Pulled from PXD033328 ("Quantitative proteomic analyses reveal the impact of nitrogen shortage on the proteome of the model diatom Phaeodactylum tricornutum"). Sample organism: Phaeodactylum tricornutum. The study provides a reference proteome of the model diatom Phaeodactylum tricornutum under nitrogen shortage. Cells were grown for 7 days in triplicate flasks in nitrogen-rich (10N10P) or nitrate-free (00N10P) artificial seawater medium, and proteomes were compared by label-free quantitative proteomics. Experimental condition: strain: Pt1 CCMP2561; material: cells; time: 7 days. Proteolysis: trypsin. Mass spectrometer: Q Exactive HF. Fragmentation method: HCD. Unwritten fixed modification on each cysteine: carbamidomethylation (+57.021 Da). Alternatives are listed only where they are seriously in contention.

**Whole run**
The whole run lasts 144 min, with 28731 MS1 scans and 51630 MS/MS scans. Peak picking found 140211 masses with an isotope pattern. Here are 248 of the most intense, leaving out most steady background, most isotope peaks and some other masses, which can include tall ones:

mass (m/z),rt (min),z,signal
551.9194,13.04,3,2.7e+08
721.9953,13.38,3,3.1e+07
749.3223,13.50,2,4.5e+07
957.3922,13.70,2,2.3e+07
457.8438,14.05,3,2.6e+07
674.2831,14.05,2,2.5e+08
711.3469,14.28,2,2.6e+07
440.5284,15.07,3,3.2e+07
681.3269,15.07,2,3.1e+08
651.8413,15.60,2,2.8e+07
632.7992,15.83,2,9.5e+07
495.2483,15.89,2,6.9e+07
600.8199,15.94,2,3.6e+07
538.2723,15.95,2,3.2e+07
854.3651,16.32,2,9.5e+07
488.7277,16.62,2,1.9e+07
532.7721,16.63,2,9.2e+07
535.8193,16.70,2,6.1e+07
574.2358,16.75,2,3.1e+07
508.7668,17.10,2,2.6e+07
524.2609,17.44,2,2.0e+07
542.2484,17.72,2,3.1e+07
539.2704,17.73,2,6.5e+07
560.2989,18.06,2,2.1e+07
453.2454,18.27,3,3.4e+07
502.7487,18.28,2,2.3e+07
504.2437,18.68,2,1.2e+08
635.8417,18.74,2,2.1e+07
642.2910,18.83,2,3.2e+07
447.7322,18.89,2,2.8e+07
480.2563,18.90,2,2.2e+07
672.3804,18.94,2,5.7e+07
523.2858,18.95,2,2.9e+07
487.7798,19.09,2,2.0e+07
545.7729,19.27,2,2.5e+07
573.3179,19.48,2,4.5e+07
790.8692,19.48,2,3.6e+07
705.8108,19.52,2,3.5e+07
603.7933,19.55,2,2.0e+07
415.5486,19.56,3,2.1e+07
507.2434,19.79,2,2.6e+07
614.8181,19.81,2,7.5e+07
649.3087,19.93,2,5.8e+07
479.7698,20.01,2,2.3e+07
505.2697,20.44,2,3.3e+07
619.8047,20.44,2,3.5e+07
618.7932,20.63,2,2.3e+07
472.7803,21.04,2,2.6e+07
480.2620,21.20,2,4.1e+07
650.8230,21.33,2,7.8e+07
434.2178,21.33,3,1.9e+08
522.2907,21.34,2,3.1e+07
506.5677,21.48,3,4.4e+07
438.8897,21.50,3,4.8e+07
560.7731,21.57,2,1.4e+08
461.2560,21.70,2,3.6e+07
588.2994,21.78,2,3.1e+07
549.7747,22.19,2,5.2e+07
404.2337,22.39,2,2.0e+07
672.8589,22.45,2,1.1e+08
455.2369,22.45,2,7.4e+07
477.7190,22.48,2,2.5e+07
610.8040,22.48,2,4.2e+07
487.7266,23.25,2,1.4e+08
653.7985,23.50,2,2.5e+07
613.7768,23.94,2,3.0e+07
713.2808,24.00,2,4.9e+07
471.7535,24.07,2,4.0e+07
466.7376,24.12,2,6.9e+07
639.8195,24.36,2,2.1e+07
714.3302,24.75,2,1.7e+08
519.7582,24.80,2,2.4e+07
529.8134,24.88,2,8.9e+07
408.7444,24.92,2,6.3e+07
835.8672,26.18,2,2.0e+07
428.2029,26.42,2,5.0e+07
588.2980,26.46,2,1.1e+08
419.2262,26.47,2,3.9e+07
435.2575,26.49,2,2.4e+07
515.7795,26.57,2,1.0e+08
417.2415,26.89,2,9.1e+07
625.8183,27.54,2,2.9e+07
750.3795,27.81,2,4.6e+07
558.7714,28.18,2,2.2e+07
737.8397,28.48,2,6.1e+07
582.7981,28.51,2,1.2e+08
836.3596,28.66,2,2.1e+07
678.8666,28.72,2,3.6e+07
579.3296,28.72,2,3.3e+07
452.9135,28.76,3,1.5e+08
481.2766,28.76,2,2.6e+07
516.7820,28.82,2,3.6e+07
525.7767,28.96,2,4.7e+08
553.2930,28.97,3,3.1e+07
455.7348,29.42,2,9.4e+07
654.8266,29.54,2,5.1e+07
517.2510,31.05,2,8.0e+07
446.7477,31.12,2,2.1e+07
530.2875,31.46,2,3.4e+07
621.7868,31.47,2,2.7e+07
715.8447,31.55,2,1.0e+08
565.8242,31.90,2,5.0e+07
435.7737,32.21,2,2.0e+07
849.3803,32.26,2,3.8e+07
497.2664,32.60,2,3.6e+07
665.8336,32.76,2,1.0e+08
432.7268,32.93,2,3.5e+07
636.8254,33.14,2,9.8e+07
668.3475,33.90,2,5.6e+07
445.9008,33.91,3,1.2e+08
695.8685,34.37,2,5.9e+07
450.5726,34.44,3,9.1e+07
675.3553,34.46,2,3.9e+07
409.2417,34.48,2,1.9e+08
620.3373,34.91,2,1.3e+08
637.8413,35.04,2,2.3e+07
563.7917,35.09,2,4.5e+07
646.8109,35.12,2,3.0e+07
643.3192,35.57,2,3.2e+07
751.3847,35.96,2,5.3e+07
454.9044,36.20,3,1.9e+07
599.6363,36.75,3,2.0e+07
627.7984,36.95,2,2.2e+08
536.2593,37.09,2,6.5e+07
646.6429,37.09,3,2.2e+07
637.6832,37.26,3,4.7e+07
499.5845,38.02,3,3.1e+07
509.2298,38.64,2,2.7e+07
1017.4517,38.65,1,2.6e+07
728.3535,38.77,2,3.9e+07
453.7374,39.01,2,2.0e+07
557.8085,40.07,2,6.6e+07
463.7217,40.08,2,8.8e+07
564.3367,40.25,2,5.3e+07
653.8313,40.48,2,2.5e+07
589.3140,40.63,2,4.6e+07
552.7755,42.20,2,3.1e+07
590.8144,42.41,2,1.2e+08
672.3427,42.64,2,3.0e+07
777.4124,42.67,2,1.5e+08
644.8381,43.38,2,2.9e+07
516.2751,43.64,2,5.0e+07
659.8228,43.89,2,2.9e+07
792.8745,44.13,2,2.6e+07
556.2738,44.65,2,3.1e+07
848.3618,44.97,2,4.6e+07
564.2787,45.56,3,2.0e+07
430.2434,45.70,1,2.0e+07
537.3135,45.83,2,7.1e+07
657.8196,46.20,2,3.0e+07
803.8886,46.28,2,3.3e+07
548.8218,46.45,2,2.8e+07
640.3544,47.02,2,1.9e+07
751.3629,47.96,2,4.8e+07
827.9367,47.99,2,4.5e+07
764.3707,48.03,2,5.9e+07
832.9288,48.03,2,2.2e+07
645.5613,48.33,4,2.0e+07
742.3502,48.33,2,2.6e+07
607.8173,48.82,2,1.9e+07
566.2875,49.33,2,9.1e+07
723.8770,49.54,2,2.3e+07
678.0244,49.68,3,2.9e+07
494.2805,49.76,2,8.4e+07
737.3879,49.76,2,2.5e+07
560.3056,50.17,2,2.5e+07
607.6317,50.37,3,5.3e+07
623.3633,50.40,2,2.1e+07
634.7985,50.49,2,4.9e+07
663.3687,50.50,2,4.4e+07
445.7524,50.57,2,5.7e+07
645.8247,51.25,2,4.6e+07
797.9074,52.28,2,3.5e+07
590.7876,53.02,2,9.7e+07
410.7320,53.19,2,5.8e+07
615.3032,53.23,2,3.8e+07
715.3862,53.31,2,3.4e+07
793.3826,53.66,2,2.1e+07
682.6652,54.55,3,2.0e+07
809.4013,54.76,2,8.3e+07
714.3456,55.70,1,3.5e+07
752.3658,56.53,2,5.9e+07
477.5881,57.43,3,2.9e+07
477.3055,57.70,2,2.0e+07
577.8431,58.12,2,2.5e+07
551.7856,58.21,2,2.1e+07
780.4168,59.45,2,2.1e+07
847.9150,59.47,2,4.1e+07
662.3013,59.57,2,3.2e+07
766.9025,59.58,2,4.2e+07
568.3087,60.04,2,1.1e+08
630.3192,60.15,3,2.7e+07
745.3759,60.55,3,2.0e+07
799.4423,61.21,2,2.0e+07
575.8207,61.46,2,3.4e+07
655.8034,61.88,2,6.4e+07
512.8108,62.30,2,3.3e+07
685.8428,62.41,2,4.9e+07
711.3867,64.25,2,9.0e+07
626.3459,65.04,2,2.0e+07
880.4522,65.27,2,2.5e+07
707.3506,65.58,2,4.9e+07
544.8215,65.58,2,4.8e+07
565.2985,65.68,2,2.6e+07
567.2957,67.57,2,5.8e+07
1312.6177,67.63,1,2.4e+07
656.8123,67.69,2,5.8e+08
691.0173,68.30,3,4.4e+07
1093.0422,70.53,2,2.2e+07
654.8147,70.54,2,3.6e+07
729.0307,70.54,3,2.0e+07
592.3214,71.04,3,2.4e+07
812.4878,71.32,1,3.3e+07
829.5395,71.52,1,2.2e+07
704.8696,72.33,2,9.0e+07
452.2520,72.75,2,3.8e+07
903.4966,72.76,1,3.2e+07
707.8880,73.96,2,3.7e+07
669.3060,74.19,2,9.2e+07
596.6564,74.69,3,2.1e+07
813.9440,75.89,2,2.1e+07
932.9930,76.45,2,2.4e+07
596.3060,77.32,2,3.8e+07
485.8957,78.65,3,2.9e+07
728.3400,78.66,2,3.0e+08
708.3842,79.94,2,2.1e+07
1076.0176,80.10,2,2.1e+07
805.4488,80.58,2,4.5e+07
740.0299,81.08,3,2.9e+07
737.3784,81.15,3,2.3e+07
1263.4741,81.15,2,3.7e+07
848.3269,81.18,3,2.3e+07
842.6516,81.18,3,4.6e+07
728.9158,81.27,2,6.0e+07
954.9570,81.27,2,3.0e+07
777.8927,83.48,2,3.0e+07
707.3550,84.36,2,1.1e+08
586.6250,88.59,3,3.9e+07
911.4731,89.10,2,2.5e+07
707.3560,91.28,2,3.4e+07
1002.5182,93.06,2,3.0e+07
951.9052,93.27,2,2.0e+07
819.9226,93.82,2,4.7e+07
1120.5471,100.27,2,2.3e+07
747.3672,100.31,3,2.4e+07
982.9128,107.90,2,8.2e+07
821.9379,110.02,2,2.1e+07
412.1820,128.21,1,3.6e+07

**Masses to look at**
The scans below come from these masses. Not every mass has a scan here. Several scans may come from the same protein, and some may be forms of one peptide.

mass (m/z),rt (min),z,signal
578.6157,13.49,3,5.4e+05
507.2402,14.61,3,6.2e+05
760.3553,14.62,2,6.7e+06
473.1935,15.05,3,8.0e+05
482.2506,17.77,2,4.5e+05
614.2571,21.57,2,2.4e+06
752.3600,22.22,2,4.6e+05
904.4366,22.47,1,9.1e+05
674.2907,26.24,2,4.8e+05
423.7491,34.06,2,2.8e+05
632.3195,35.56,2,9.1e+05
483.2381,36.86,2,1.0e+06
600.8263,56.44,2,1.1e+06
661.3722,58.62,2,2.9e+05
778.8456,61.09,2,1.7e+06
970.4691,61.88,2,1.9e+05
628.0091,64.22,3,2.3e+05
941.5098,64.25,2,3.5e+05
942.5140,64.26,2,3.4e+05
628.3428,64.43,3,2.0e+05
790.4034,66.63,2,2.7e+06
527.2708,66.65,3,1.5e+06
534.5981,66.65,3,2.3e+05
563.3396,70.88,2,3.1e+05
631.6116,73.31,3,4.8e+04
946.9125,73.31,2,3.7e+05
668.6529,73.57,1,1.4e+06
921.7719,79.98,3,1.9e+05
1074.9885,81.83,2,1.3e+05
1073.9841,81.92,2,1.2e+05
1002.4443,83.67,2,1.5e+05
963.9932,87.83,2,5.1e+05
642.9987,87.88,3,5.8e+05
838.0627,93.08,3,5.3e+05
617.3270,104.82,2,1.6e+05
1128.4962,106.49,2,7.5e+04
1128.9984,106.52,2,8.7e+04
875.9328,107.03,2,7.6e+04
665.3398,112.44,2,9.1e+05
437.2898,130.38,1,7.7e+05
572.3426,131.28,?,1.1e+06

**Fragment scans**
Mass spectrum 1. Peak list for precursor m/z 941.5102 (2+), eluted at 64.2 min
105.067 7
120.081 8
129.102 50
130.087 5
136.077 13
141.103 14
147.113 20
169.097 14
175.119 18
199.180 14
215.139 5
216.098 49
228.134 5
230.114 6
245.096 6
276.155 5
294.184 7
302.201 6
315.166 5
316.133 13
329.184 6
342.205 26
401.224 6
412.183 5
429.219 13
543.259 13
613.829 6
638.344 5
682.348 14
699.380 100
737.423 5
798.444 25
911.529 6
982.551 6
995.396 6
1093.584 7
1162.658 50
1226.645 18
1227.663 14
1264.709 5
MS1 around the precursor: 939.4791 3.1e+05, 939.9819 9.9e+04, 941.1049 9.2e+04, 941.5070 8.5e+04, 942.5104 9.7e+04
What it could be: {"LIDVNTPM(ox)AIVPPTATGR": "fairly confident, 90%"}
Interpreted peaks: {"175.12": "y1", "199.18": "a2", "230.11": "internal ATG", "315.17": "internal VNT", "316.13": "internal PM(ox)A", "342.21": "b3", "429.22": "internal PM(ox)AI", "613.83": "y12++", "638.34": "b6-H2O", "682.35": "y7-NH3", "699.38": "y7", "798.44": "y8", "911.53": "y9", "982.55": "y10", "1162.66": "y12-CH4SO", "1226.65": "y12"}

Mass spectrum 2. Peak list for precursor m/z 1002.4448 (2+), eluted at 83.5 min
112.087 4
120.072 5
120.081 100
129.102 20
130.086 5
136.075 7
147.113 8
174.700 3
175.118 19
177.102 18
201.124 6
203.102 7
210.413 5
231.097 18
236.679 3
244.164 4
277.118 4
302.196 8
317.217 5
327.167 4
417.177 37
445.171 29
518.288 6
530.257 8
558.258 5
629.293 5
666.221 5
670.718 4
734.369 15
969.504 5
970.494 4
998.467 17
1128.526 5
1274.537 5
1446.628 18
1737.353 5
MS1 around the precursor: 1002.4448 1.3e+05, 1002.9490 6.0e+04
What it could be: {"(pyro)-QEGFIGDFETYSENEKK": "fairly confident, 90%"}
Interpreted peaks: {"120.08": "imm F", "129.10": "y1-H2O", "130.09": "y1-NH3", "136.08": "imm Y", "147.11": "y1", "203.10": "internal ET-CO", "231.10": "internal ET", "277.12": "internal FE", "417.18": "a4", "445.17": "b4", "518.29": "y4", "530.26": "a5", "558.26": "b5", "629.29": "y10-NH3++", "734.37": "y6", "998.47": "y8", "1446.63": "y12"}

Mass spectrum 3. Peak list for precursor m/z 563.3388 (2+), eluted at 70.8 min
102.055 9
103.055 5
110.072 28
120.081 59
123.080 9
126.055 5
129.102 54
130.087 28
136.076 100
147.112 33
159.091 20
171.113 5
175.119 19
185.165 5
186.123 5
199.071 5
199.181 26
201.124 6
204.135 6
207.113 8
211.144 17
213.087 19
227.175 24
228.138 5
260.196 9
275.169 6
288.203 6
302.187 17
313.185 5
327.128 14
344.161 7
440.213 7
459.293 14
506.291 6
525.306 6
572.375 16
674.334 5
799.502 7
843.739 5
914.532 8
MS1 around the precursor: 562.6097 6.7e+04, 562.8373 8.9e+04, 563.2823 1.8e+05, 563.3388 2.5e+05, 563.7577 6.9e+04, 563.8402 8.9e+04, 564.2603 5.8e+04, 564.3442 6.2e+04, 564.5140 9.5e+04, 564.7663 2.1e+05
What it could be: {"LPDNLLAQIK with an M+1 precursor": "confident, 99%"}
Interpreted peaks: {"129.10": "y1-H2O", "130.09": "y1-NH3", "147.11": "y1", "211.14": "b2", "260.20": "y2", "313.19": "internal LAQ", "327.13": "internal PDN", "440.21": "b4", "459.29": "y4", "506.29": "y9++", "572.38": "y5", "799.50": "y7", "914.53": "y8"}

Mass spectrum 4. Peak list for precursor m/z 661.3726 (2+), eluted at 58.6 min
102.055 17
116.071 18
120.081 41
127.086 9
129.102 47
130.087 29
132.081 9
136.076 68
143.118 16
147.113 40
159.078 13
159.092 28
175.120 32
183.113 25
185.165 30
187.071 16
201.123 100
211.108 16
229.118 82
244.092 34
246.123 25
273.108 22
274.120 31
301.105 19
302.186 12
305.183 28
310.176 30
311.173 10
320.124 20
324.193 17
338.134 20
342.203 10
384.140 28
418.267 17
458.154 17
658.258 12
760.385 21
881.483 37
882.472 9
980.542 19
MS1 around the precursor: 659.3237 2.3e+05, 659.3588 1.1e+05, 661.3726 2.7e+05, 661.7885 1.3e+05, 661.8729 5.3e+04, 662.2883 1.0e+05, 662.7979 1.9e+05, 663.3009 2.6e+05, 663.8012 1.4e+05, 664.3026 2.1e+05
What it could be: {"EVIVGSTAFISAK": "confident, 99%"}
Interpreted peaks: {"102.06": "a1", "120.08": "imm F", "129.10": "y1-H2O", "130.09": "y1-NH3", "147.11": "y1", "159.08": "internal SA", "201.12": "a2", "211.11": "b2-H2O", "229.12": "b2", "305.18": "y3", "310.18": "y6-NH3++", "324.19": "b3-H2O", "342.20": "b3", "418.27": "y4", "980.54": "y10"}

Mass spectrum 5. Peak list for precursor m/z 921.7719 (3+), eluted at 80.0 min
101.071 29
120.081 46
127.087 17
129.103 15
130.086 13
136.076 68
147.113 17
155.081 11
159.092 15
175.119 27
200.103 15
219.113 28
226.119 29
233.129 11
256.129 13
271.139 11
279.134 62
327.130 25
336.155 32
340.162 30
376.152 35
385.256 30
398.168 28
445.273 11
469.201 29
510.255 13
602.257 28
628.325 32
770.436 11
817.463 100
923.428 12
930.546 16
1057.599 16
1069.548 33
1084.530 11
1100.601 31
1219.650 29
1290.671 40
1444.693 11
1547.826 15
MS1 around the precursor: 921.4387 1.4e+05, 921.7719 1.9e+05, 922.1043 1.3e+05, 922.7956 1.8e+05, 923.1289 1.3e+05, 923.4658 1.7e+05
What it could be: {"YTPFGGQDPQNIPYDPDSPLDAQVK with an M+1 precursor": "tentative, 55%"}
Interpreted peaks: {"101.07": "imm Q", "120.08": "imm F", "129.10": "y1-H2O", "130.09": "y1-NH3", "136.08": "imm Y", "147.11": "y1", "340.16": "internal PQN", "398.17": "internal GQDP", "445.27": "y4", "469.20": "internal QDPQ", "510.26": "internal PDSPL", "602.26": "internal PFGGQD", "770.44": "y7", "1069.55": "y10", "1444.69": "y13"}

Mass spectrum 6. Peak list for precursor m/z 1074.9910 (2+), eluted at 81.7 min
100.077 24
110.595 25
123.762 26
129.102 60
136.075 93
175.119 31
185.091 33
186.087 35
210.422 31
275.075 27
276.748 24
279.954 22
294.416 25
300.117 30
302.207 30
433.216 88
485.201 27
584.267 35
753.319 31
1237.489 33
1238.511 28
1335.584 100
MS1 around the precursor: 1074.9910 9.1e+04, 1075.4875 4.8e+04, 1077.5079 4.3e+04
What it could be: {"DPSGQVDIGEWLSTNDGSGGR with an M+2 precursor": "fairly confident, 85%"}
Interpreted peaks: {"175.12": "y1", "185.09": "a2", "186.09": "internal GQ", "300.12": "b3", "433.22": "y5", "485.20": "b5", "584.27": "b6", "1335.58": "y13"}

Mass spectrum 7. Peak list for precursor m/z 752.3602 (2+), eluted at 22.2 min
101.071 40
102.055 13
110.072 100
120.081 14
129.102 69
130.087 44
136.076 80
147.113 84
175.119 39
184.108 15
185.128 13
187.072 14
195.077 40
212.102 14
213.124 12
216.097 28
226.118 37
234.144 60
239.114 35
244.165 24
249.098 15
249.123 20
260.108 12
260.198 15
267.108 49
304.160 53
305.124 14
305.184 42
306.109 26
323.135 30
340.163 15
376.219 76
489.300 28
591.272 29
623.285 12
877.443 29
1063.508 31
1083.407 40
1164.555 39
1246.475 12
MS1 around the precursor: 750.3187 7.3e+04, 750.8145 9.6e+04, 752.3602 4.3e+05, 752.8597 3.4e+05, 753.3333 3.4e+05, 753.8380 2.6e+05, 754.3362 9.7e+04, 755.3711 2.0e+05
What it could be: {"NPQTGEEMQIAASK": "confident, 99%"}
Interpreted peaks: {"101.07": "imm Q", "102.06": "imm E", "129.10": "y1-H2O", "130.09": "y1-NH3", "147.11": "y1", "184.11": "a2", "185.13": "internal IA", "187.07": "internal GE", "195.08": "b2-NH3", "212.10": "b2", "226.12": "internal PQ", "234.14": "y2", "260.11": "internal MQ", "305.18": "y3", "323.14": "b3-NH3", "340.16": "b3", "376.22": "y4", "489.30": "y5", "877.44": "y8", "1063.51": "y10", "1164.56": "y11"}

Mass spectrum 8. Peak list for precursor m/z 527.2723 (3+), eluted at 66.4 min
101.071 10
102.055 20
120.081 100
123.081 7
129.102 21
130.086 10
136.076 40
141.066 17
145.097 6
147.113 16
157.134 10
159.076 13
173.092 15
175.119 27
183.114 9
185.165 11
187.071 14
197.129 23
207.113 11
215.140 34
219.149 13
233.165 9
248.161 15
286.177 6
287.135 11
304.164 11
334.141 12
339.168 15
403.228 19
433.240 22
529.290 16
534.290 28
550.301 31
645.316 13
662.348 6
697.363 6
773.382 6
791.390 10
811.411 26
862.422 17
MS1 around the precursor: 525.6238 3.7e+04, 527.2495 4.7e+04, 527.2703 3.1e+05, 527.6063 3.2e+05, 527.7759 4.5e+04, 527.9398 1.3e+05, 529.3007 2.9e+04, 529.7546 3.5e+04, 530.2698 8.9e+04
What it could be: {"ADFVTALAEQTGQTK": "confident, 99%"}
Interpreted peaks: {"101.07": "imm Q", "102.06": "imm E", "120.08": "imm F", "129.10": "y1-H2O", "130.09": "y1-NH3", "145.10": "internal TA-CO", "147.11": "y1", "159.08": "a2", "173.09": "internal TA", "187.07": "b2", "248.16": "y2", "286.18": "internal TAL", "287.14": "internal QTG", "334.14": "b3", "433.24": "y4", "534.29": "y5", "645.32": "y6-NH3", "662.35": "y6", "697.36": "y13++", "773.38": "y7-H2O", "791.39": "y7", "862.42": "y8"}

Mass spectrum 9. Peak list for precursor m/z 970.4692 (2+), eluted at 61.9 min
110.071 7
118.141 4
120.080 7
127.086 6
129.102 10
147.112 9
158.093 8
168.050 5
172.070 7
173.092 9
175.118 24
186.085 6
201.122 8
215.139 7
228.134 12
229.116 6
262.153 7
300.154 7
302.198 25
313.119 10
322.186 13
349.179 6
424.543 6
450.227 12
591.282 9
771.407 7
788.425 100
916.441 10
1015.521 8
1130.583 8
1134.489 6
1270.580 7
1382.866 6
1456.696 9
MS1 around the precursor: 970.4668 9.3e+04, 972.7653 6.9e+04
What it could be: {"TALN(deam)GM(ox)GFDQVPQLTSSR with an M+1 precursor": "fairly confident, 85%"}
Interpreted peaks: {"120.08": "imm F", "158.09": "y1-NH3", "173.09": "b2", "175.12": "y1", "201.12": "internal LN(deam)-CO", "215.14": "internal LT", "228.13": "internal QV", "229.12": "internal LN(deam)", "262.15": "y2", "300.15": "internal ALN(deam)", "349.18": "y3", "450.23": "y4", "771.41": "y7-NH3", "788.43": "y7", "1130.58": "y10", "1134.49": "b11-NH3"}

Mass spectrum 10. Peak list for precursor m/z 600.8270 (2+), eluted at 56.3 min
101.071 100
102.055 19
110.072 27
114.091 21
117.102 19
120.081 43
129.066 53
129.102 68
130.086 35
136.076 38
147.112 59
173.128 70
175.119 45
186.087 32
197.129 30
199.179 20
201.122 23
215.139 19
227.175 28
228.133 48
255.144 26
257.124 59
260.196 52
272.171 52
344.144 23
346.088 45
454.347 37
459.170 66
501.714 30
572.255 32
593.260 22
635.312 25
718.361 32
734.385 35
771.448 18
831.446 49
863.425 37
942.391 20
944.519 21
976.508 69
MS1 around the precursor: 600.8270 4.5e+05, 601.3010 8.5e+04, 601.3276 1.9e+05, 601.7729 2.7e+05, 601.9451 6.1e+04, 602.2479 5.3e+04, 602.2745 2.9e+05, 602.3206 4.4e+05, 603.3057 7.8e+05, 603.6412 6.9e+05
What it could be: {"AGQIIDDDILK": "confident, 99%"}
Interpreted peaks: {"101.07": "a2", "129.07": "b2", "129.10": "y1-H2O", "130.09": "y1-NH3", "147.11": "y1", "257.12": "b3", "260.20": "y2", "344.14": "internal IDD", "346.09": "internal DDD", "459.17": "internal IDDD", "718.36": "y6", "831.45": "y7", "944.52": "y8"}

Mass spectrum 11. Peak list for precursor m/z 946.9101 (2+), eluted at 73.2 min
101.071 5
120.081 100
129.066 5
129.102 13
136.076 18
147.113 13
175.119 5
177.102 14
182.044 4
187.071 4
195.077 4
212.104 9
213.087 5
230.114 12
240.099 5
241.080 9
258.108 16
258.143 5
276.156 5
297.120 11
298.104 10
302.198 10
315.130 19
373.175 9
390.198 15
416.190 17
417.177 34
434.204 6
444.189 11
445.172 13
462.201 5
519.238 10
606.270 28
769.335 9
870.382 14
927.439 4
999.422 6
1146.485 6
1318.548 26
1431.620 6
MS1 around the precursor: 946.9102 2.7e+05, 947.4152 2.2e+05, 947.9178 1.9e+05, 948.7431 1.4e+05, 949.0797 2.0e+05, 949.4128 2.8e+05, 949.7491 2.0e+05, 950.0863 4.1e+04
What it could be: {"QEGFIGDFETYSENEK": "confident, 99%"}
Interpreted peaks: {"101.07": "a1", "120.08": "imm F", "129.10": "y1-H2O", "136.08": "imm Y", "147.11": "y1", "187.07": "internal EG", "230.11": "a2", "240.10": "b2-H2O", "241.08": "b2-NH3", "258.11": "b2", "258.14": "y2-H2O", "276.16": "y2", "297.12": "b3-H2O", "298.10": "b3-NH3", "315.13": "b3", "373.18": "y3-NH3", "390.20": "y3", "434.20": "a4", "444.19": "b4-H2O", "445.17": "b4-NH3", "462.20": "b4", "519.24": "y4", "606.27": "y5", "769.34": "y6", "870.38": "y7", "999.42": "y8", "1146.49": "y9", "1318.55": "y11", "1431.62": "y12"}

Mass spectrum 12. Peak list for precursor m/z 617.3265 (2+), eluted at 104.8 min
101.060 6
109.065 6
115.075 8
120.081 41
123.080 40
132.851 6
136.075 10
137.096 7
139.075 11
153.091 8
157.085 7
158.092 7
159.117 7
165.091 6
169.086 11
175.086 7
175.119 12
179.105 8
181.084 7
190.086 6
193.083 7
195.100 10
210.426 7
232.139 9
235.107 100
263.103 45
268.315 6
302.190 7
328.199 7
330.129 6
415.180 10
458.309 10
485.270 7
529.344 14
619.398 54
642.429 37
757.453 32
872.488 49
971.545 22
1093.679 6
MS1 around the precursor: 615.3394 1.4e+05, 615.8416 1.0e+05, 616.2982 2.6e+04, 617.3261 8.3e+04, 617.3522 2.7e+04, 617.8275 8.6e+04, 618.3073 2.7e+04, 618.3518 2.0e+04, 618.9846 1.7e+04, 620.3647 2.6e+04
What it could be: {"DFVDDLALLGR": "confident, 99%"}
Interpreted peaks: {"120.08": "imm F", "158.09": "y1-NH3", "175.12": "y1", "232.14": "y2", "235.11": "a2", "263.10": "b2", "328.20": "y3-NH3", "330.13": "internal VDD", "415.18": "internal DDLA", "458.31": "y4", "529.34": "y5", "642.43": "y6", "757.45": "y7", "872.49": "y8", "971.55": "y9"}

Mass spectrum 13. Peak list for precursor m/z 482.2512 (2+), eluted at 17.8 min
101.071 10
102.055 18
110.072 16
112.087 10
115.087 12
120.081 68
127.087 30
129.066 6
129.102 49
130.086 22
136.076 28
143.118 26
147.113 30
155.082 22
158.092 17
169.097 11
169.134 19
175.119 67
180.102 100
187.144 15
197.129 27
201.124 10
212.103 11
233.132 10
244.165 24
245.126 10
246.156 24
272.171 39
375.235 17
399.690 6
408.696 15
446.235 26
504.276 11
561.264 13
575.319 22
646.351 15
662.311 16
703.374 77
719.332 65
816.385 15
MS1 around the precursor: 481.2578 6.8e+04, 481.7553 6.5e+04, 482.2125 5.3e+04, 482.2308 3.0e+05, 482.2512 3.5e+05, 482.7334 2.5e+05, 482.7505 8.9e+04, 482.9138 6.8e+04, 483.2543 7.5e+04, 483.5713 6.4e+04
What it could be: {"LM(ox)GAAELSR": "confident, 99%"}
Interpreted peaks: {"102.06": "imm E", "112.09": "imm R-NH3", "158.09": "y1-NH3", "175.12": "y1", "197.13": "b2-CH4SO", "233.13": "a2", "245.13": "y2-NH3", "375.24": "y3", "504.28": "y4", "575.32": "y5", "646.35": "y6", "703.37": "y7"}

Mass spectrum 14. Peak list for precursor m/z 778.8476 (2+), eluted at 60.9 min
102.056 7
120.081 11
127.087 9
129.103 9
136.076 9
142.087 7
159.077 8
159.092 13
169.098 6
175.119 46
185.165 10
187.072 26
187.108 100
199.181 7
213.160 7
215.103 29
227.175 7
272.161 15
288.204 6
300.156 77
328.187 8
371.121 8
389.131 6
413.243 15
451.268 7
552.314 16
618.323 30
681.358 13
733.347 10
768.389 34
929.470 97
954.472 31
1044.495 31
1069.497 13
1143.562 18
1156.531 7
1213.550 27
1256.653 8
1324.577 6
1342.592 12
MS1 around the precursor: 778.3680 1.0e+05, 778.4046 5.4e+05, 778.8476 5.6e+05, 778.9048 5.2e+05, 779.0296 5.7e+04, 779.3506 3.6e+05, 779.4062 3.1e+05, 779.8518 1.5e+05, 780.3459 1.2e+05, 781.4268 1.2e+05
What it could be: {"DVEGSDWSETYLR": "confident, 99%"}
Interpreted peaks: {"102.06": "imm E", "136.08": "imm Y", "159.09": "imm W", "175.12": "y1", "187.11": "a2", "215.10": "b2", "288.20": "y2", "389.13": "internal EGSD", "451.27": "y3", "552.31": "y4", "681.36": "y5", "768.39": "y6", "954.47": "y7", "1069.50": "y8", "1156.53": "y9", "1213.55": "y10", "1324.58": "y11-H2O", "1342.59": "y11"}
Likely interfering peptide: DAILVDPVDTQVDR, charge 2, m/z 778.40; its peaks: b2 187.07, b3 300.16, b4 413.24, y5 618.32, y6 733.35, y8 929.47, y9 1044.50, y10 1143.56, y11 1256.65

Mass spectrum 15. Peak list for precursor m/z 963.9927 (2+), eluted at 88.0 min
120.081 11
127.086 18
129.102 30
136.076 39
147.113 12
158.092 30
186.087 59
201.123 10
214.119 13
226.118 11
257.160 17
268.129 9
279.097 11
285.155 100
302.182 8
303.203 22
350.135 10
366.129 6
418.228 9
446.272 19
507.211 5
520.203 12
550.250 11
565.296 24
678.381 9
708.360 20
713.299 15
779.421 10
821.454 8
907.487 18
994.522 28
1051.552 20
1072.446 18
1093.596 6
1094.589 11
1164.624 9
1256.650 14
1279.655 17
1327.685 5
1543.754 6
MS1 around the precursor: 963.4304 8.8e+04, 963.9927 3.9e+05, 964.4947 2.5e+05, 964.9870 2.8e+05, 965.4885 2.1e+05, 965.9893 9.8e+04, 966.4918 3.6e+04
What it could be: {"NAVVTDAYVSGATIFDGVK": "confident, 99%"}
Interpreted peaks: {"120.08": "imm F", "129.10": "y1-H2O", "136.08": "imm Y", "147.11": "y1", "158.09": "a2", "186.09": "b2", "201.12": "internal VT", "257.16": "a3", "268.13": "b3-NH3", "285.16": "b3", "303.20": "y3", "350.14": "internal DAY", "418.23": "y4", "565.30": "y5", "678.38": "y6", "779.42": "y7", "907.49": "y9", "994.52": "y10", "1093.60": "y11", "1256.65": "y12", "1327.69": "y13", "1543.75": "y15"}

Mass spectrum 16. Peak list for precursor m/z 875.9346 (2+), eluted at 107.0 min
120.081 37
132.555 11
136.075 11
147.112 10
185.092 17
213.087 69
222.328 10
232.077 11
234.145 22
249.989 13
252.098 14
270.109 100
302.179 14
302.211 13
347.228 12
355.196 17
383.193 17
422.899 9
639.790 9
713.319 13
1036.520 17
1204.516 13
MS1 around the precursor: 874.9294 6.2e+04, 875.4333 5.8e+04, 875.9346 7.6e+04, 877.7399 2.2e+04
What it could be: {"DPGICAVANFEDILSK with an M+2 precursor": "fairly confident, 90%"}
Interpreted peaks: {"120.08": "imm F", "147.11": "y1", "185.09": "a2", "213.09": "b2", "232.08": "internal CA", "234.15": "y2", "252.10": "b3-H2O", "270.11": "b3", "347.23": "y3", "355.20": "a4", "383.19": "b4", "713.32": "b7", "1036.52": "y9"}

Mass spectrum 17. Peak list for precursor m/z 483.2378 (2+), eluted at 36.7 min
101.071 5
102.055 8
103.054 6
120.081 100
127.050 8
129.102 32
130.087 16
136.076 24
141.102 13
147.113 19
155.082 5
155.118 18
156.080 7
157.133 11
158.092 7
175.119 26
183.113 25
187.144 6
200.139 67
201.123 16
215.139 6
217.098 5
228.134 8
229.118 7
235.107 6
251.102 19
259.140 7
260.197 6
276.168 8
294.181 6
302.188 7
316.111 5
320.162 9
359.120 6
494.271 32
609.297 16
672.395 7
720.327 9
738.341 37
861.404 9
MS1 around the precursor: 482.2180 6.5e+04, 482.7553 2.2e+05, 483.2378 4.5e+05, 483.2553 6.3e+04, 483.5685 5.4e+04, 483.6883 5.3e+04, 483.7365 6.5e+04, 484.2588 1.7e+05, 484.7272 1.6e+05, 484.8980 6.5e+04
What it could be: {"NIEDAFTR": "confident, 99%"}
Interpreted peaks: {"102.06": "imm E", "120.08": "imm F", "158.09": "y1-NH3", "175.12": "y1", "200.14": "a2", "228.13": "b2", "259.14": "y2-NH3", "276.17": "y2", "316.11": "internal EDA", "320.16": "internal AFT", "494.27": "y4", "609.30": "y5", "720.33": "y6-H2O", "738.34": "y6"}

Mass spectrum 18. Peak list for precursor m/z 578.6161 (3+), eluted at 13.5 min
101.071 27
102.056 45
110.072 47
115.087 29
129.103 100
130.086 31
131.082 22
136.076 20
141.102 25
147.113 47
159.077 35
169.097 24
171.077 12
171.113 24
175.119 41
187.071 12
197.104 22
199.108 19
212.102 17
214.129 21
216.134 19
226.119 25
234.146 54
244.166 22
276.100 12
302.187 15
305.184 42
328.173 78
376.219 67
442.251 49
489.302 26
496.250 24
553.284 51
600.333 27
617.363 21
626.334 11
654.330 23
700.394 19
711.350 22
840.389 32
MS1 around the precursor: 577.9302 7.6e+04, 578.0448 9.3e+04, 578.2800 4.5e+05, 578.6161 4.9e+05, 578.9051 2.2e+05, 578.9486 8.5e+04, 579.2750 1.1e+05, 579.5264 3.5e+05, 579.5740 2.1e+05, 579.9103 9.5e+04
What it could be: {"GRNPQTGEEM(ox)QIAASK with an M+1 precursor": "confident, 99%"}
Interpreted peaks: {"101.07": "imm Q", "102.06": "imm E", "129.10": "y1-H2O", "130.09": "y1-NH3", "131.08": "internal TG-CO", "147.11": "y1", "159.08": "internal TG", "187.07": "internal GE", "197.10": "b2-NH3", "212.10": "internal NP", "214.13": "b2", "216.13": "y2-H2O", "226.12": "internal PQ", "234.15": "y2", "276.10": "internal M(ox)Q", "305.18": "y3", "328.17": "b3", "376.22": "y4", "489.30": "y5", "553.28": "b5", "600.33": "y6-NH3", "617.36": "y6", "626.33": "a6", "654.33": "b6", "700.39": "y7-CH4SO", "711.35": "b7", "840.39": "b8"}

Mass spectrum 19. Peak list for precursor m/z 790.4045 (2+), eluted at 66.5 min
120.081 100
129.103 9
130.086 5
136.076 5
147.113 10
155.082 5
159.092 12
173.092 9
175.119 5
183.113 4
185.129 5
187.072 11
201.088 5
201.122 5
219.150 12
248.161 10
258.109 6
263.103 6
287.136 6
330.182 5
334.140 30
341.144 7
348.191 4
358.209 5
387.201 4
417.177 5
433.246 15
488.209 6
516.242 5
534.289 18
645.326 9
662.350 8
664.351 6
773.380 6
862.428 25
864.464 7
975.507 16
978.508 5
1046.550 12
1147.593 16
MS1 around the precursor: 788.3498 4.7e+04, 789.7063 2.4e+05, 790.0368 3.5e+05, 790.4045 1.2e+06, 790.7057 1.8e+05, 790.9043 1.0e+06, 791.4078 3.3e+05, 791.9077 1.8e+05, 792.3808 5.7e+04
Same neutral mass as scan 8, in a different charge state and at about the same time. Shared peaks include that scan's b2, b3, y1, y2, y4, y5, y6 and y8.
What it could be: {"ADFVTALAEQTGQTK": "confident, 99%"}
Interpreted peaks: {"120.08": "imm F", "129.10": "y1-H2O", "130.09": "y1-NH3", "147.11": "y1", "155.08": "internal TA-H2O", "173.09": "internal TA", "183.11": "internal VT-H2O", "185.13": "internal AL", "187.07": "b2", "201.09": "internal AE", "201.12": "internal VT", "248.16": "y2", "258.11": "internal EQ", "263.10": "internal DF", "287.14": "internal QTG", "330.18": "internal FVT-H2O", "334.14": "b3", "348.19": "internal FVT", "358.21": "y3-H2O", "433.25": "y4", "516.24": "b5-H2O", "534.29": "y5", "645.33": "y6-NH3", "662.35": "y6", "773.38": "y7-H2O", "862.43": "y8", "975.51": "y9", "1046.55": "y10", "1147.59": "y11"}

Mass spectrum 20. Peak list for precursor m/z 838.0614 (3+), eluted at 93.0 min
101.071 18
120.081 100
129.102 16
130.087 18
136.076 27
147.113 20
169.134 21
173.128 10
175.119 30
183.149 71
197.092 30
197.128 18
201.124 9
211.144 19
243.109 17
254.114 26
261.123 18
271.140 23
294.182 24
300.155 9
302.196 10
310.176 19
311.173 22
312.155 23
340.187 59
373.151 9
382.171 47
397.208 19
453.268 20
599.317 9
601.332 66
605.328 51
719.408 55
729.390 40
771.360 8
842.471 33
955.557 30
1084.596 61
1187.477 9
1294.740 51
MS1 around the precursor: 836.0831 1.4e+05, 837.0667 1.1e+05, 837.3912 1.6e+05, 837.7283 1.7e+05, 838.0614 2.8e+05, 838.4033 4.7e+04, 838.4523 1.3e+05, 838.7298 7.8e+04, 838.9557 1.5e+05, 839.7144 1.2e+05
What it could be: {"VRDLDGDEDDGFDETLIPVDFK with an M+2 precursor": "fairly confident, 90%"}
Interpreted peaks: {"120.08": "b2-NH3++", "129.10": "y1-H2O", "130.09": "y1-NH3", "147.11": "y1", "294.18": "y2", "300.16": "b5++", "312.16": "internal PVD", "599.32": "b5", "605.33": "y5", "771.36": "b7", "1187.48": "b11"}

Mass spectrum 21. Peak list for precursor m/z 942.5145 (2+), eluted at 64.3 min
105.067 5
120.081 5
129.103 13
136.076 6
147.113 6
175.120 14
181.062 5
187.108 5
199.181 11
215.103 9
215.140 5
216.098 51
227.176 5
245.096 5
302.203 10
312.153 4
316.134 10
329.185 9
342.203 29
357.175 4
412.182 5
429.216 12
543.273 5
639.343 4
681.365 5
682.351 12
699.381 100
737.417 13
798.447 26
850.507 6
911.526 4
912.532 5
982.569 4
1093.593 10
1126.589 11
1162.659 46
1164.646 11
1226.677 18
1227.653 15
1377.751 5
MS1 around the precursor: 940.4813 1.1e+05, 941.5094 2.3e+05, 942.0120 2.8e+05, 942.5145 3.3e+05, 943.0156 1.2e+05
What it could be: {"LIDVNTPM(ox)AIVPPTATGR with an M+2 precursor": "fairly confident, 95%"}
Interpreted peaks: {"175.12": "y1", "187.11": "internal DV-CO", "199.18": "a2", "215.10": "internal DV", "216.10": "internal NT", "227.18": "b2", "245.10": "internal PM(ox)", "316.13": "internal PM(ox)A", "342.20": "b3", "429.22": "internal PM(ox)AI", "639.34": "b6-NH3", "681.37": "y7-H2O", "682.35": "y7-NH3", "699.38": "y7", "798.45": "y8", "911.53": "y9", "912.53": "y9 isotope", "982.57": "y10", "1162.66": "y12-CH4SO", "1377.75": "b13"}

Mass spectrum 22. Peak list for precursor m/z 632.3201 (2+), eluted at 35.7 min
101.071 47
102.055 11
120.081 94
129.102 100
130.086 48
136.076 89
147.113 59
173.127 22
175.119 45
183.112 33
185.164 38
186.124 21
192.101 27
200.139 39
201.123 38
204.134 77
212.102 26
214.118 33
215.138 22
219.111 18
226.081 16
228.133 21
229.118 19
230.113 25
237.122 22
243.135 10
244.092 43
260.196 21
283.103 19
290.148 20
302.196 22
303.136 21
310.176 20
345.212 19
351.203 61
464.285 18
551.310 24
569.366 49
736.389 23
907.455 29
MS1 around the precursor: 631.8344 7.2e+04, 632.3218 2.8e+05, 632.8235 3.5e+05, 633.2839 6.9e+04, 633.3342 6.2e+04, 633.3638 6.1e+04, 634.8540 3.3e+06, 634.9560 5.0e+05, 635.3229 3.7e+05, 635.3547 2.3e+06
What it could be: {"IDQGNANSLFGK": "confident, 99%"}
Interpreted peaks: {"101.07": "imm Q", "120.08": "imm F", "129.10": "y1-H2O", "130.09": "y1-NH3", "147.11": "y1", "186.12": "y2-H2O", "201.12": "a2", "204.13": "y2", "229.12": "b2", "351.20": "y3", "464.29": "y4", "551.31": "y5", "736.39": "y7", "907.46": "y9"}

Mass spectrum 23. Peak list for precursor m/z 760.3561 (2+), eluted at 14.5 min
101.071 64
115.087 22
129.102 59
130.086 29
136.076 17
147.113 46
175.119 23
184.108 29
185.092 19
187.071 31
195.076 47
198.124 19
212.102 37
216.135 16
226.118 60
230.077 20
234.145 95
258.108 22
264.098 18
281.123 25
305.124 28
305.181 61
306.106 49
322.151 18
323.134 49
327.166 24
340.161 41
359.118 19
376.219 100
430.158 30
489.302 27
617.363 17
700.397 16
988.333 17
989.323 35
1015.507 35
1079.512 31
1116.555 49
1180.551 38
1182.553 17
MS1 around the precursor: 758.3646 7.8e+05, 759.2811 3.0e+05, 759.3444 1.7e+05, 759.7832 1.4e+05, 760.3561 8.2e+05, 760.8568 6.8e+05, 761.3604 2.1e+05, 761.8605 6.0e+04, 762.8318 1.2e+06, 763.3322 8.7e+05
Against scan 7, this peptide measures about 15.99 Da heavier. The peaks in common include that scan's b2, b3, y1, y2, y3, y4 and y5. Shifted by that mass: scan 7's y10 to 1079.51, y11 to 1180.55.
What it could be: {"NPQTGEEM(ox)QIAASK": "confident, 99%"}
Interpreted peaks: {"101.07": "imm Q", "129.10": "y1-H2O", "130.09": "y1-NH3", "147.11": "y1", "184.11": "a2", "187.07": "internal GE", "195.08": "b2-NH3", "198.12": "internal PQ-CO", "212.10": "b2", "216.14": "y2-H2O", "226.12": "internal PQ", "234.15": "y2", "305.18": "y3", "322.15": "b3-H2O", "323.13": "b3-NH3", "327.17": "internal PQT", "340.16": "b3", "376.22": "y4", "489.30": "y5", "617.36": "y6", "700.40": "y7-CH4SO", "1015.51": "y10-CH4SO", "1079.51": "y10", "1116.56": "y11-CH4SO", "1180.55": "y11"}

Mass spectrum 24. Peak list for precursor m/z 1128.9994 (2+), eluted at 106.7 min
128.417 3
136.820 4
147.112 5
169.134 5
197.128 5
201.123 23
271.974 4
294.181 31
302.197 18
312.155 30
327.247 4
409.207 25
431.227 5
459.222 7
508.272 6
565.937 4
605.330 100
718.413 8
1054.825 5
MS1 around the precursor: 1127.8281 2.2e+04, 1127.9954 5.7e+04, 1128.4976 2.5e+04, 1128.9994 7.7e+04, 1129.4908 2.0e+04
What it could be: {"DLDGDEDDGFDETLIPVDFK with an M+2 precursor": "fairly confident, 90%"}
Interpreted peaks: {"147.11": "y1", "169.13": "internal PV-CO", "197.13": "internal PV", "201.12": "a2", "294.18": "y2", "312.16": "internal PVD", "409.21": "y3", "459.22": "internal PVDF", "508.27": "y4", "605.33": "y5", "718.41": "y6"}

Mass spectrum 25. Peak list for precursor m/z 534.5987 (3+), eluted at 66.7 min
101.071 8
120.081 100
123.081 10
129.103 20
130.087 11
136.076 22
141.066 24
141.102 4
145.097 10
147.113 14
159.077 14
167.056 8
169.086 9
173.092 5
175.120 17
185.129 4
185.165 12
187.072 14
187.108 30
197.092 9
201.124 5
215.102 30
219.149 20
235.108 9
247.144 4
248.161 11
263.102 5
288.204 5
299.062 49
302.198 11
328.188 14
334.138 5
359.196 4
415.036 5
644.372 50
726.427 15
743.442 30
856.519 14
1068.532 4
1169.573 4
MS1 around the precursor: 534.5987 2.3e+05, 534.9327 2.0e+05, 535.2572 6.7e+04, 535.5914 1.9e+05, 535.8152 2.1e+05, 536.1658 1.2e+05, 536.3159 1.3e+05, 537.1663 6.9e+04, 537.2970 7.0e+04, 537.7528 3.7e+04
What it could be: {"ADFVTALAEQTGQTK and a sodium ion in place of a proton (+21.982 Da), position not fixed by the fragments": "tentative, 40%"}
Interpreted peaks: {"101.07": "imm Q", "120.08": "imm F", "129.10": "y1-H2O", "130.09": "y1-NH3", "147.11": "y1", "159.08": "a2", "187.07": "b2", "248.16": "y2", "334.14": "b3", "359.20": "y3-NH3", "1068.53": "y10", "1169.57": "y11"}

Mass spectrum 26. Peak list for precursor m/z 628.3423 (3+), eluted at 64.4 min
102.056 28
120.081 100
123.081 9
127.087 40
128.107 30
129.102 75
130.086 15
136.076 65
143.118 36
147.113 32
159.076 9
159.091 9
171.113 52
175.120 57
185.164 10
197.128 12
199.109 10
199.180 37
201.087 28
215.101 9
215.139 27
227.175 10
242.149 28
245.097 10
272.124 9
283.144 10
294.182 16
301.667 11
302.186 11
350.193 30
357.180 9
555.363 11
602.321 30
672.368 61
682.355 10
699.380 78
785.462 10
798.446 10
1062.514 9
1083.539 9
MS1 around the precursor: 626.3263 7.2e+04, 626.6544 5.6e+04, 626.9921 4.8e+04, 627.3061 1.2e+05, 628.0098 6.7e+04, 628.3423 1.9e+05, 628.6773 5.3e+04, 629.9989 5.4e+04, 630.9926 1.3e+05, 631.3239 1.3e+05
What it could be: {"LIDVNTPM(ox)AIVPPTATGR with an M+1 precursor": "fairly confident, 85%"}
Interpreted peaks: {"175.12": "y1", "199.18": "a2", "227.18": "b2", "294.18": "internal VPP", "301.67": "y6++", "350.19": "y7++", "602.32": "y6", "682.36": "y7-NH3", "699.38": "y7", "798.45": "y8"}

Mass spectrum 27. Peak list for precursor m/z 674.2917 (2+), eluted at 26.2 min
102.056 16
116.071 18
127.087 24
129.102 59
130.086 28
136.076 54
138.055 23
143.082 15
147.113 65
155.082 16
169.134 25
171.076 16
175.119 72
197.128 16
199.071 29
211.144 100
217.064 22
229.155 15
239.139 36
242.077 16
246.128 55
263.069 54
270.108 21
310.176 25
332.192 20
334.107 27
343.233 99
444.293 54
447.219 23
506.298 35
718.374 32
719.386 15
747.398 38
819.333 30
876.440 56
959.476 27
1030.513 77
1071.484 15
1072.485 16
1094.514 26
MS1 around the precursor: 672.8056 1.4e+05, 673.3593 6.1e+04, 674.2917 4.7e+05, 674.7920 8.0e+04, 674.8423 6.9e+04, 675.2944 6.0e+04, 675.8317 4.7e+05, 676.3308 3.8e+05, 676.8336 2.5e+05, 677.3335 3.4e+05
What it could be: {"M(ox)DAESYEYPVK": "confident, 99%"}
Interpreted peaks: {"102.06": "imm E", "129.10": "y1-H2O", "130.09": "y1-NH3", "136.08": "imm Y", "147.11": "y1", "199.07": "b2-CH4SO", "229.16": "y2-NH3", "263.07": "b2", "270.11": "b3-CH4SO", "334.11": "b3", "343.23": "y3", "506.30": "y4"}

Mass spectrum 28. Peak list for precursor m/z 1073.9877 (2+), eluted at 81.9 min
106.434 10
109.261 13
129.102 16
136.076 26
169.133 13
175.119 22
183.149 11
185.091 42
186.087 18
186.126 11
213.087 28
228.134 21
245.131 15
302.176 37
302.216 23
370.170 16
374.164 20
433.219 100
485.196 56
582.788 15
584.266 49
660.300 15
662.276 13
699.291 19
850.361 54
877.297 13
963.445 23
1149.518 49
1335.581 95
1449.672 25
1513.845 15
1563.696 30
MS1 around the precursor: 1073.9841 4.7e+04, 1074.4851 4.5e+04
What it could be: {"DPSGQVDIGEWLSTNDGSGGR": "confident, 99%"}
Interpreted peaks: {"175.12": "y1", "185.09": "a2", "186.09": "internal GQ", "213.09": "b2", "228.13": "internal QV", "370.17": "internal PSGQ", "433.22": "y5", "485.20": "b5", "584.27": "b6", "662.28": "y7", "699.29": "b7", "850.36": "y9", "963.45": "y10", "1149.52": "y11", "1335.58": "y13", "1563.70": "y15"}

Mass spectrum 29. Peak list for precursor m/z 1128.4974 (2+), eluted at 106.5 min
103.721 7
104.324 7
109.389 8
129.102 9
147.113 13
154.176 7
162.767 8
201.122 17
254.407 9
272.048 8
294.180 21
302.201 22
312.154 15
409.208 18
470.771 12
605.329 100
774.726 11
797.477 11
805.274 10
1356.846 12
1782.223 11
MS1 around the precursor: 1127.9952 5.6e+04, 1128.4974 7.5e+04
What it could be: {"DLDGDEDDGFDETLIPVDFK with an M+1 precursor": "tentative, 60%"}
Interpreted peaks: {"129.10": "y1-H2O", "147.11": "y1", "201.12": "a2", "294.18": "y2", "312.15": "internal PVD", "409.21": "y3", "605.33": "y5"}

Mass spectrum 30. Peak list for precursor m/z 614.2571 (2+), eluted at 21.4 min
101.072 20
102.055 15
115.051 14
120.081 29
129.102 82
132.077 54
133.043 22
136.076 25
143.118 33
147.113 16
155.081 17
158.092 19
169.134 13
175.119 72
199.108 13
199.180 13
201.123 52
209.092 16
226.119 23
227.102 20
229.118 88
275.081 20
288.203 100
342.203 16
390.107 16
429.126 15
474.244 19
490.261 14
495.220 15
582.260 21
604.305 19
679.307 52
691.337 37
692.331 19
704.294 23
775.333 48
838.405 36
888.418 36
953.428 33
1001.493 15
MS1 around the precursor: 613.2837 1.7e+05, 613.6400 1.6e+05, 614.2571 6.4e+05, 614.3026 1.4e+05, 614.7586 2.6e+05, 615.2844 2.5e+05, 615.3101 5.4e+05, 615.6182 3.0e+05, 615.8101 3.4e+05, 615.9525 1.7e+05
What it could be: {"NCDFSNSDLR": "confident, 99%"}
Interpreted peaks: {"120.08": "imm F", "133.04": "imm C(cam)", "158.09": "y1-NH3", "175.12": "y1", "275.08": "b2", "288.20": "y2", "390.11": "b3", "490.26": "y4", "604.31": "y5", "691.34": "y6", "838.41": "y7", "953.43": "y8"}

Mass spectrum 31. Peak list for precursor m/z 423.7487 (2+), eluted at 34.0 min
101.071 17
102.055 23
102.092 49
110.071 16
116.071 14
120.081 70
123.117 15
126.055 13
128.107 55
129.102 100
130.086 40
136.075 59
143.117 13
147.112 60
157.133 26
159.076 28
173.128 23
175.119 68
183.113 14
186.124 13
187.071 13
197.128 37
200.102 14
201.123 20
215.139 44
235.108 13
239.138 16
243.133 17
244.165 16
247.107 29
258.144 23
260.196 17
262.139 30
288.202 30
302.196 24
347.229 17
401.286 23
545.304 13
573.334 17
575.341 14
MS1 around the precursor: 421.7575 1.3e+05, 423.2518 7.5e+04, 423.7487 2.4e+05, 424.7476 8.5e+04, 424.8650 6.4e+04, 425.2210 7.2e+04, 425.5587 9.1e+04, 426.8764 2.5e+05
What it could be: {"ASLEVSLK": "fairly confident, 85%"}
Interpreted peaks: {"102.06": "imm E", "129.10": "y1-H2O", "130.09": "y1-NH3", "147.11": "y1", "159.08": "b2", "215.14": "y4-NH3++", "244.17": "a3", "260.20": "y2", "347.23": "y3", "575.34": "y5"}

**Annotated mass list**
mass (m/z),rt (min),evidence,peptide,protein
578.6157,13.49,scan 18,GRNPQTGEEM(ox)QIAASK with an M+1 precursor,Uncharacterized protein (A0A8J9T6X2)
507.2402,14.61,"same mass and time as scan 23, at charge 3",NPQTGEEM(ox)QIAASK,Uncharacterized protein (A0A8J9T6X2)
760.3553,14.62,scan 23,NPQTGEEM(ox)QIAASK,Uncharacterized protein (A0A8J9T6X2)
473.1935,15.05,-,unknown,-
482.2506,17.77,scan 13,LM(ox)GAAELSR,UNC18
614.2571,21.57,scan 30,NCDFSNSDLR,Pentapeptide repeat-containing protein (B7FVL0)
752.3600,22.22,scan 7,NPQTGEEMQIAASK,Uncharacterized protein (A0A8J9T6X2)
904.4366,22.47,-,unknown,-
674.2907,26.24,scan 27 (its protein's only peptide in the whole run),M(ox)DAESYEYPVK,Uncharacterized protein (A0A8J9S068) (rests on one peptide)
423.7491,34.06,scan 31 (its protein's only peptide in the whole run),ASLEVSLK,NADP-dependent oxidoreductase domain-containing protein (B7FPC8) (rests on one peptide)
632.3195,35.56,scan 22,IDQGNANSLFGK,Metacaspase (B7G659)
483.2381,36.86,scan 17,NIEDAFTR,Metacaspase (B7G659)
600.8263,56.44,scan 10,AGQIIDDDILK,Metacaspase (B7G659)
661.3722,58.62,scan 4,EVIVGSTAFISAK,UNC18
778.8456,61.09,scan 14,DVEGSDWSETYLR,Pentapeptide repeat-containing protein (B7FVL0)
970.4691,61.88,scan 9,TALN(deam)GM(ox)GFDQVPQLTSSR with an M+1 precursor,Metacaspase (B7G659)
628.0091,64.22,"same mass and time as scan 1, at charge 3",LIDVNTPM(ox)AIVPPTATGR,Metacaspase (B7G659)
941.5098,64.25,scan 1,LIDVNTPM(ox)AIVPPTATGR,Metacaspase (B7G659)
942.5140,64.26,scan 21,LIDVNTPM(ox)AIVPPTATGR with an M+2 precursor,Metacaspase (B7G659)
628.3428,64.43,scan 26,LIDVNTPM(ox)AIVPPTATGR with an M+1 precursor,Metacaspase (B7G659)
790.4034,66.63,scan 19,ADFVTALAEQTGQTK,Uncharacterized protein (A0A8J9T6X2)
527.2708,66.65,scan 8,ADFVTALAEQTGQTK,Uncharacterized protein (A0A8J9T6X2)
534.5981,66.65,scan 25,"ADFVTALAEQTGQTK and a sodium ion in place of a proton (+21.982 Da), position not fixed by the fragments (only a guess)","Uncharacterized protein (A0A8J9T6X2), if the peptide is right"
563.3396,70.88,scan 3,LPDNLLAQIK with an M+1 precursor,UNC18
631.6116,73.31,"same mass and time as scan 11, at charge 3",QEGFIGDFETYSENEK,rps8
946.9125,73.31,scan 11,QEGFIGDFETYSENEK,rps8
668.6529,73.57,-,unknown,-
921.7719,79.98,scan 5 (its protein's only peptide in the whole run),YTPFGGQDPQNIPYDPDSPLDAQVK with an M+1 precursor (uncertain),"NADP-dependent oxidoreductase domain-containing protein (B7FPC8), if the peptide is right (rests on one peptide)"
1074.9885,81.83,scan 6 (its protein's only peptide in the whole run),DPSGQVDIGEWLSTNDGSGGR with an M+2 precursor,Uncharacterized protein (A0A8J9T723) (rests on one peptide)
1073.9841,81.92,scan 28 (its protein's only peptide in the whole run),DPSGQVDIGEWLSTNDGSGGR,Uncharacterized protein (A0A8J9T723) (rests on one peptide)
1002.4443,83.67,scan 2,(pyro)-QEGFIGDFETYSENEKK,rps8
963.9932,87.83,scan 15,NAVVTDAYVSGATIFDGVK,Pentapeptide repeat-containing protein (B7FVL0)
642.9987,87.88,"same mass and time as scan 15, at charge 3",NAVVTDAYVSGATIFDGVK,Pentapeptide repeat-containing protein (B7FVL0)
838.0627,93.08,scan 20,VRDLDGDEDDGFDETLIPVDFK with an M+2 precursor,Metacaspase (B7G659)
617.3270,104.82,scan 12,DFVDDLALLGR,UNC18
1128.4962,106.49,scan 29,DLDGDEDDGFDETLIPVDFK with an M+1 precursor (uncertain),"Metacaspase (B7G659), if the peptide is right"
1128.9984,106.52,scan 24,DLDGDEDDGFDETLIPVDFK with an M+2 precursor,Metacaspase (B7G659)
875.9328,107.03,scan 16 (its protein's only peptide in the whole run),DPGICAVANFEDILSK with an M+2 precursor,Uncharacterized protein (A0A8J9T723) (rests on one peptide)
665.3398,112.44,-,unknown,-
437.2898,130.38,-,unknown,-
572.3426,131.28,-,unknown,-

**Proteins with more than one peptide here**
- Scans 1, 9, 10, 17, 20, 21, 22, 24 and 26: 7 peptides of Metacaspase (PHATRDRAFT_48151, B7G659). These scans cover residues 138-173, 231-238, 260-281, 283-293 and 333-344 of its 369 residues. Scan 29 may belong here too.
- Scans 2 and 11: 2 peptides of Small ribosomal subunit protein uS8c (rps8, A0T0J2). These scans cover residues 41-57 of its 132 residues.
- Scans 3, 4, 12 and 13: 4 peptides of Uncharacterized protein (UNC18, B7FYE7). These scans cover residues 86-95, 420-428 and 562-585 of its 588 residues.
- Scans 6, 16 and 28: 2 peptides of Uncharacterized protein (PTTT1_LOCUS26110, A0A8J9T723). These scans cover residues 35-55 and 277-292 of its 293 residues.
- Scans 7, 8, 18, 19 and 23: 3 peptides of Uncharacterized protein (PTTT1_LOCUS31731, A0A8J9T6X2). These scans cover residues 2-16 and 58-73 of its 90 residues. Scan 25 may belong here too.
- Scans 14, 15 and 30: 3 peptides of Pentapeptide repeat-containing protein (PHATRDRAFT_11313, B7FVL0). These scans cover residues 23-32 and 68-99 of its 131 residues.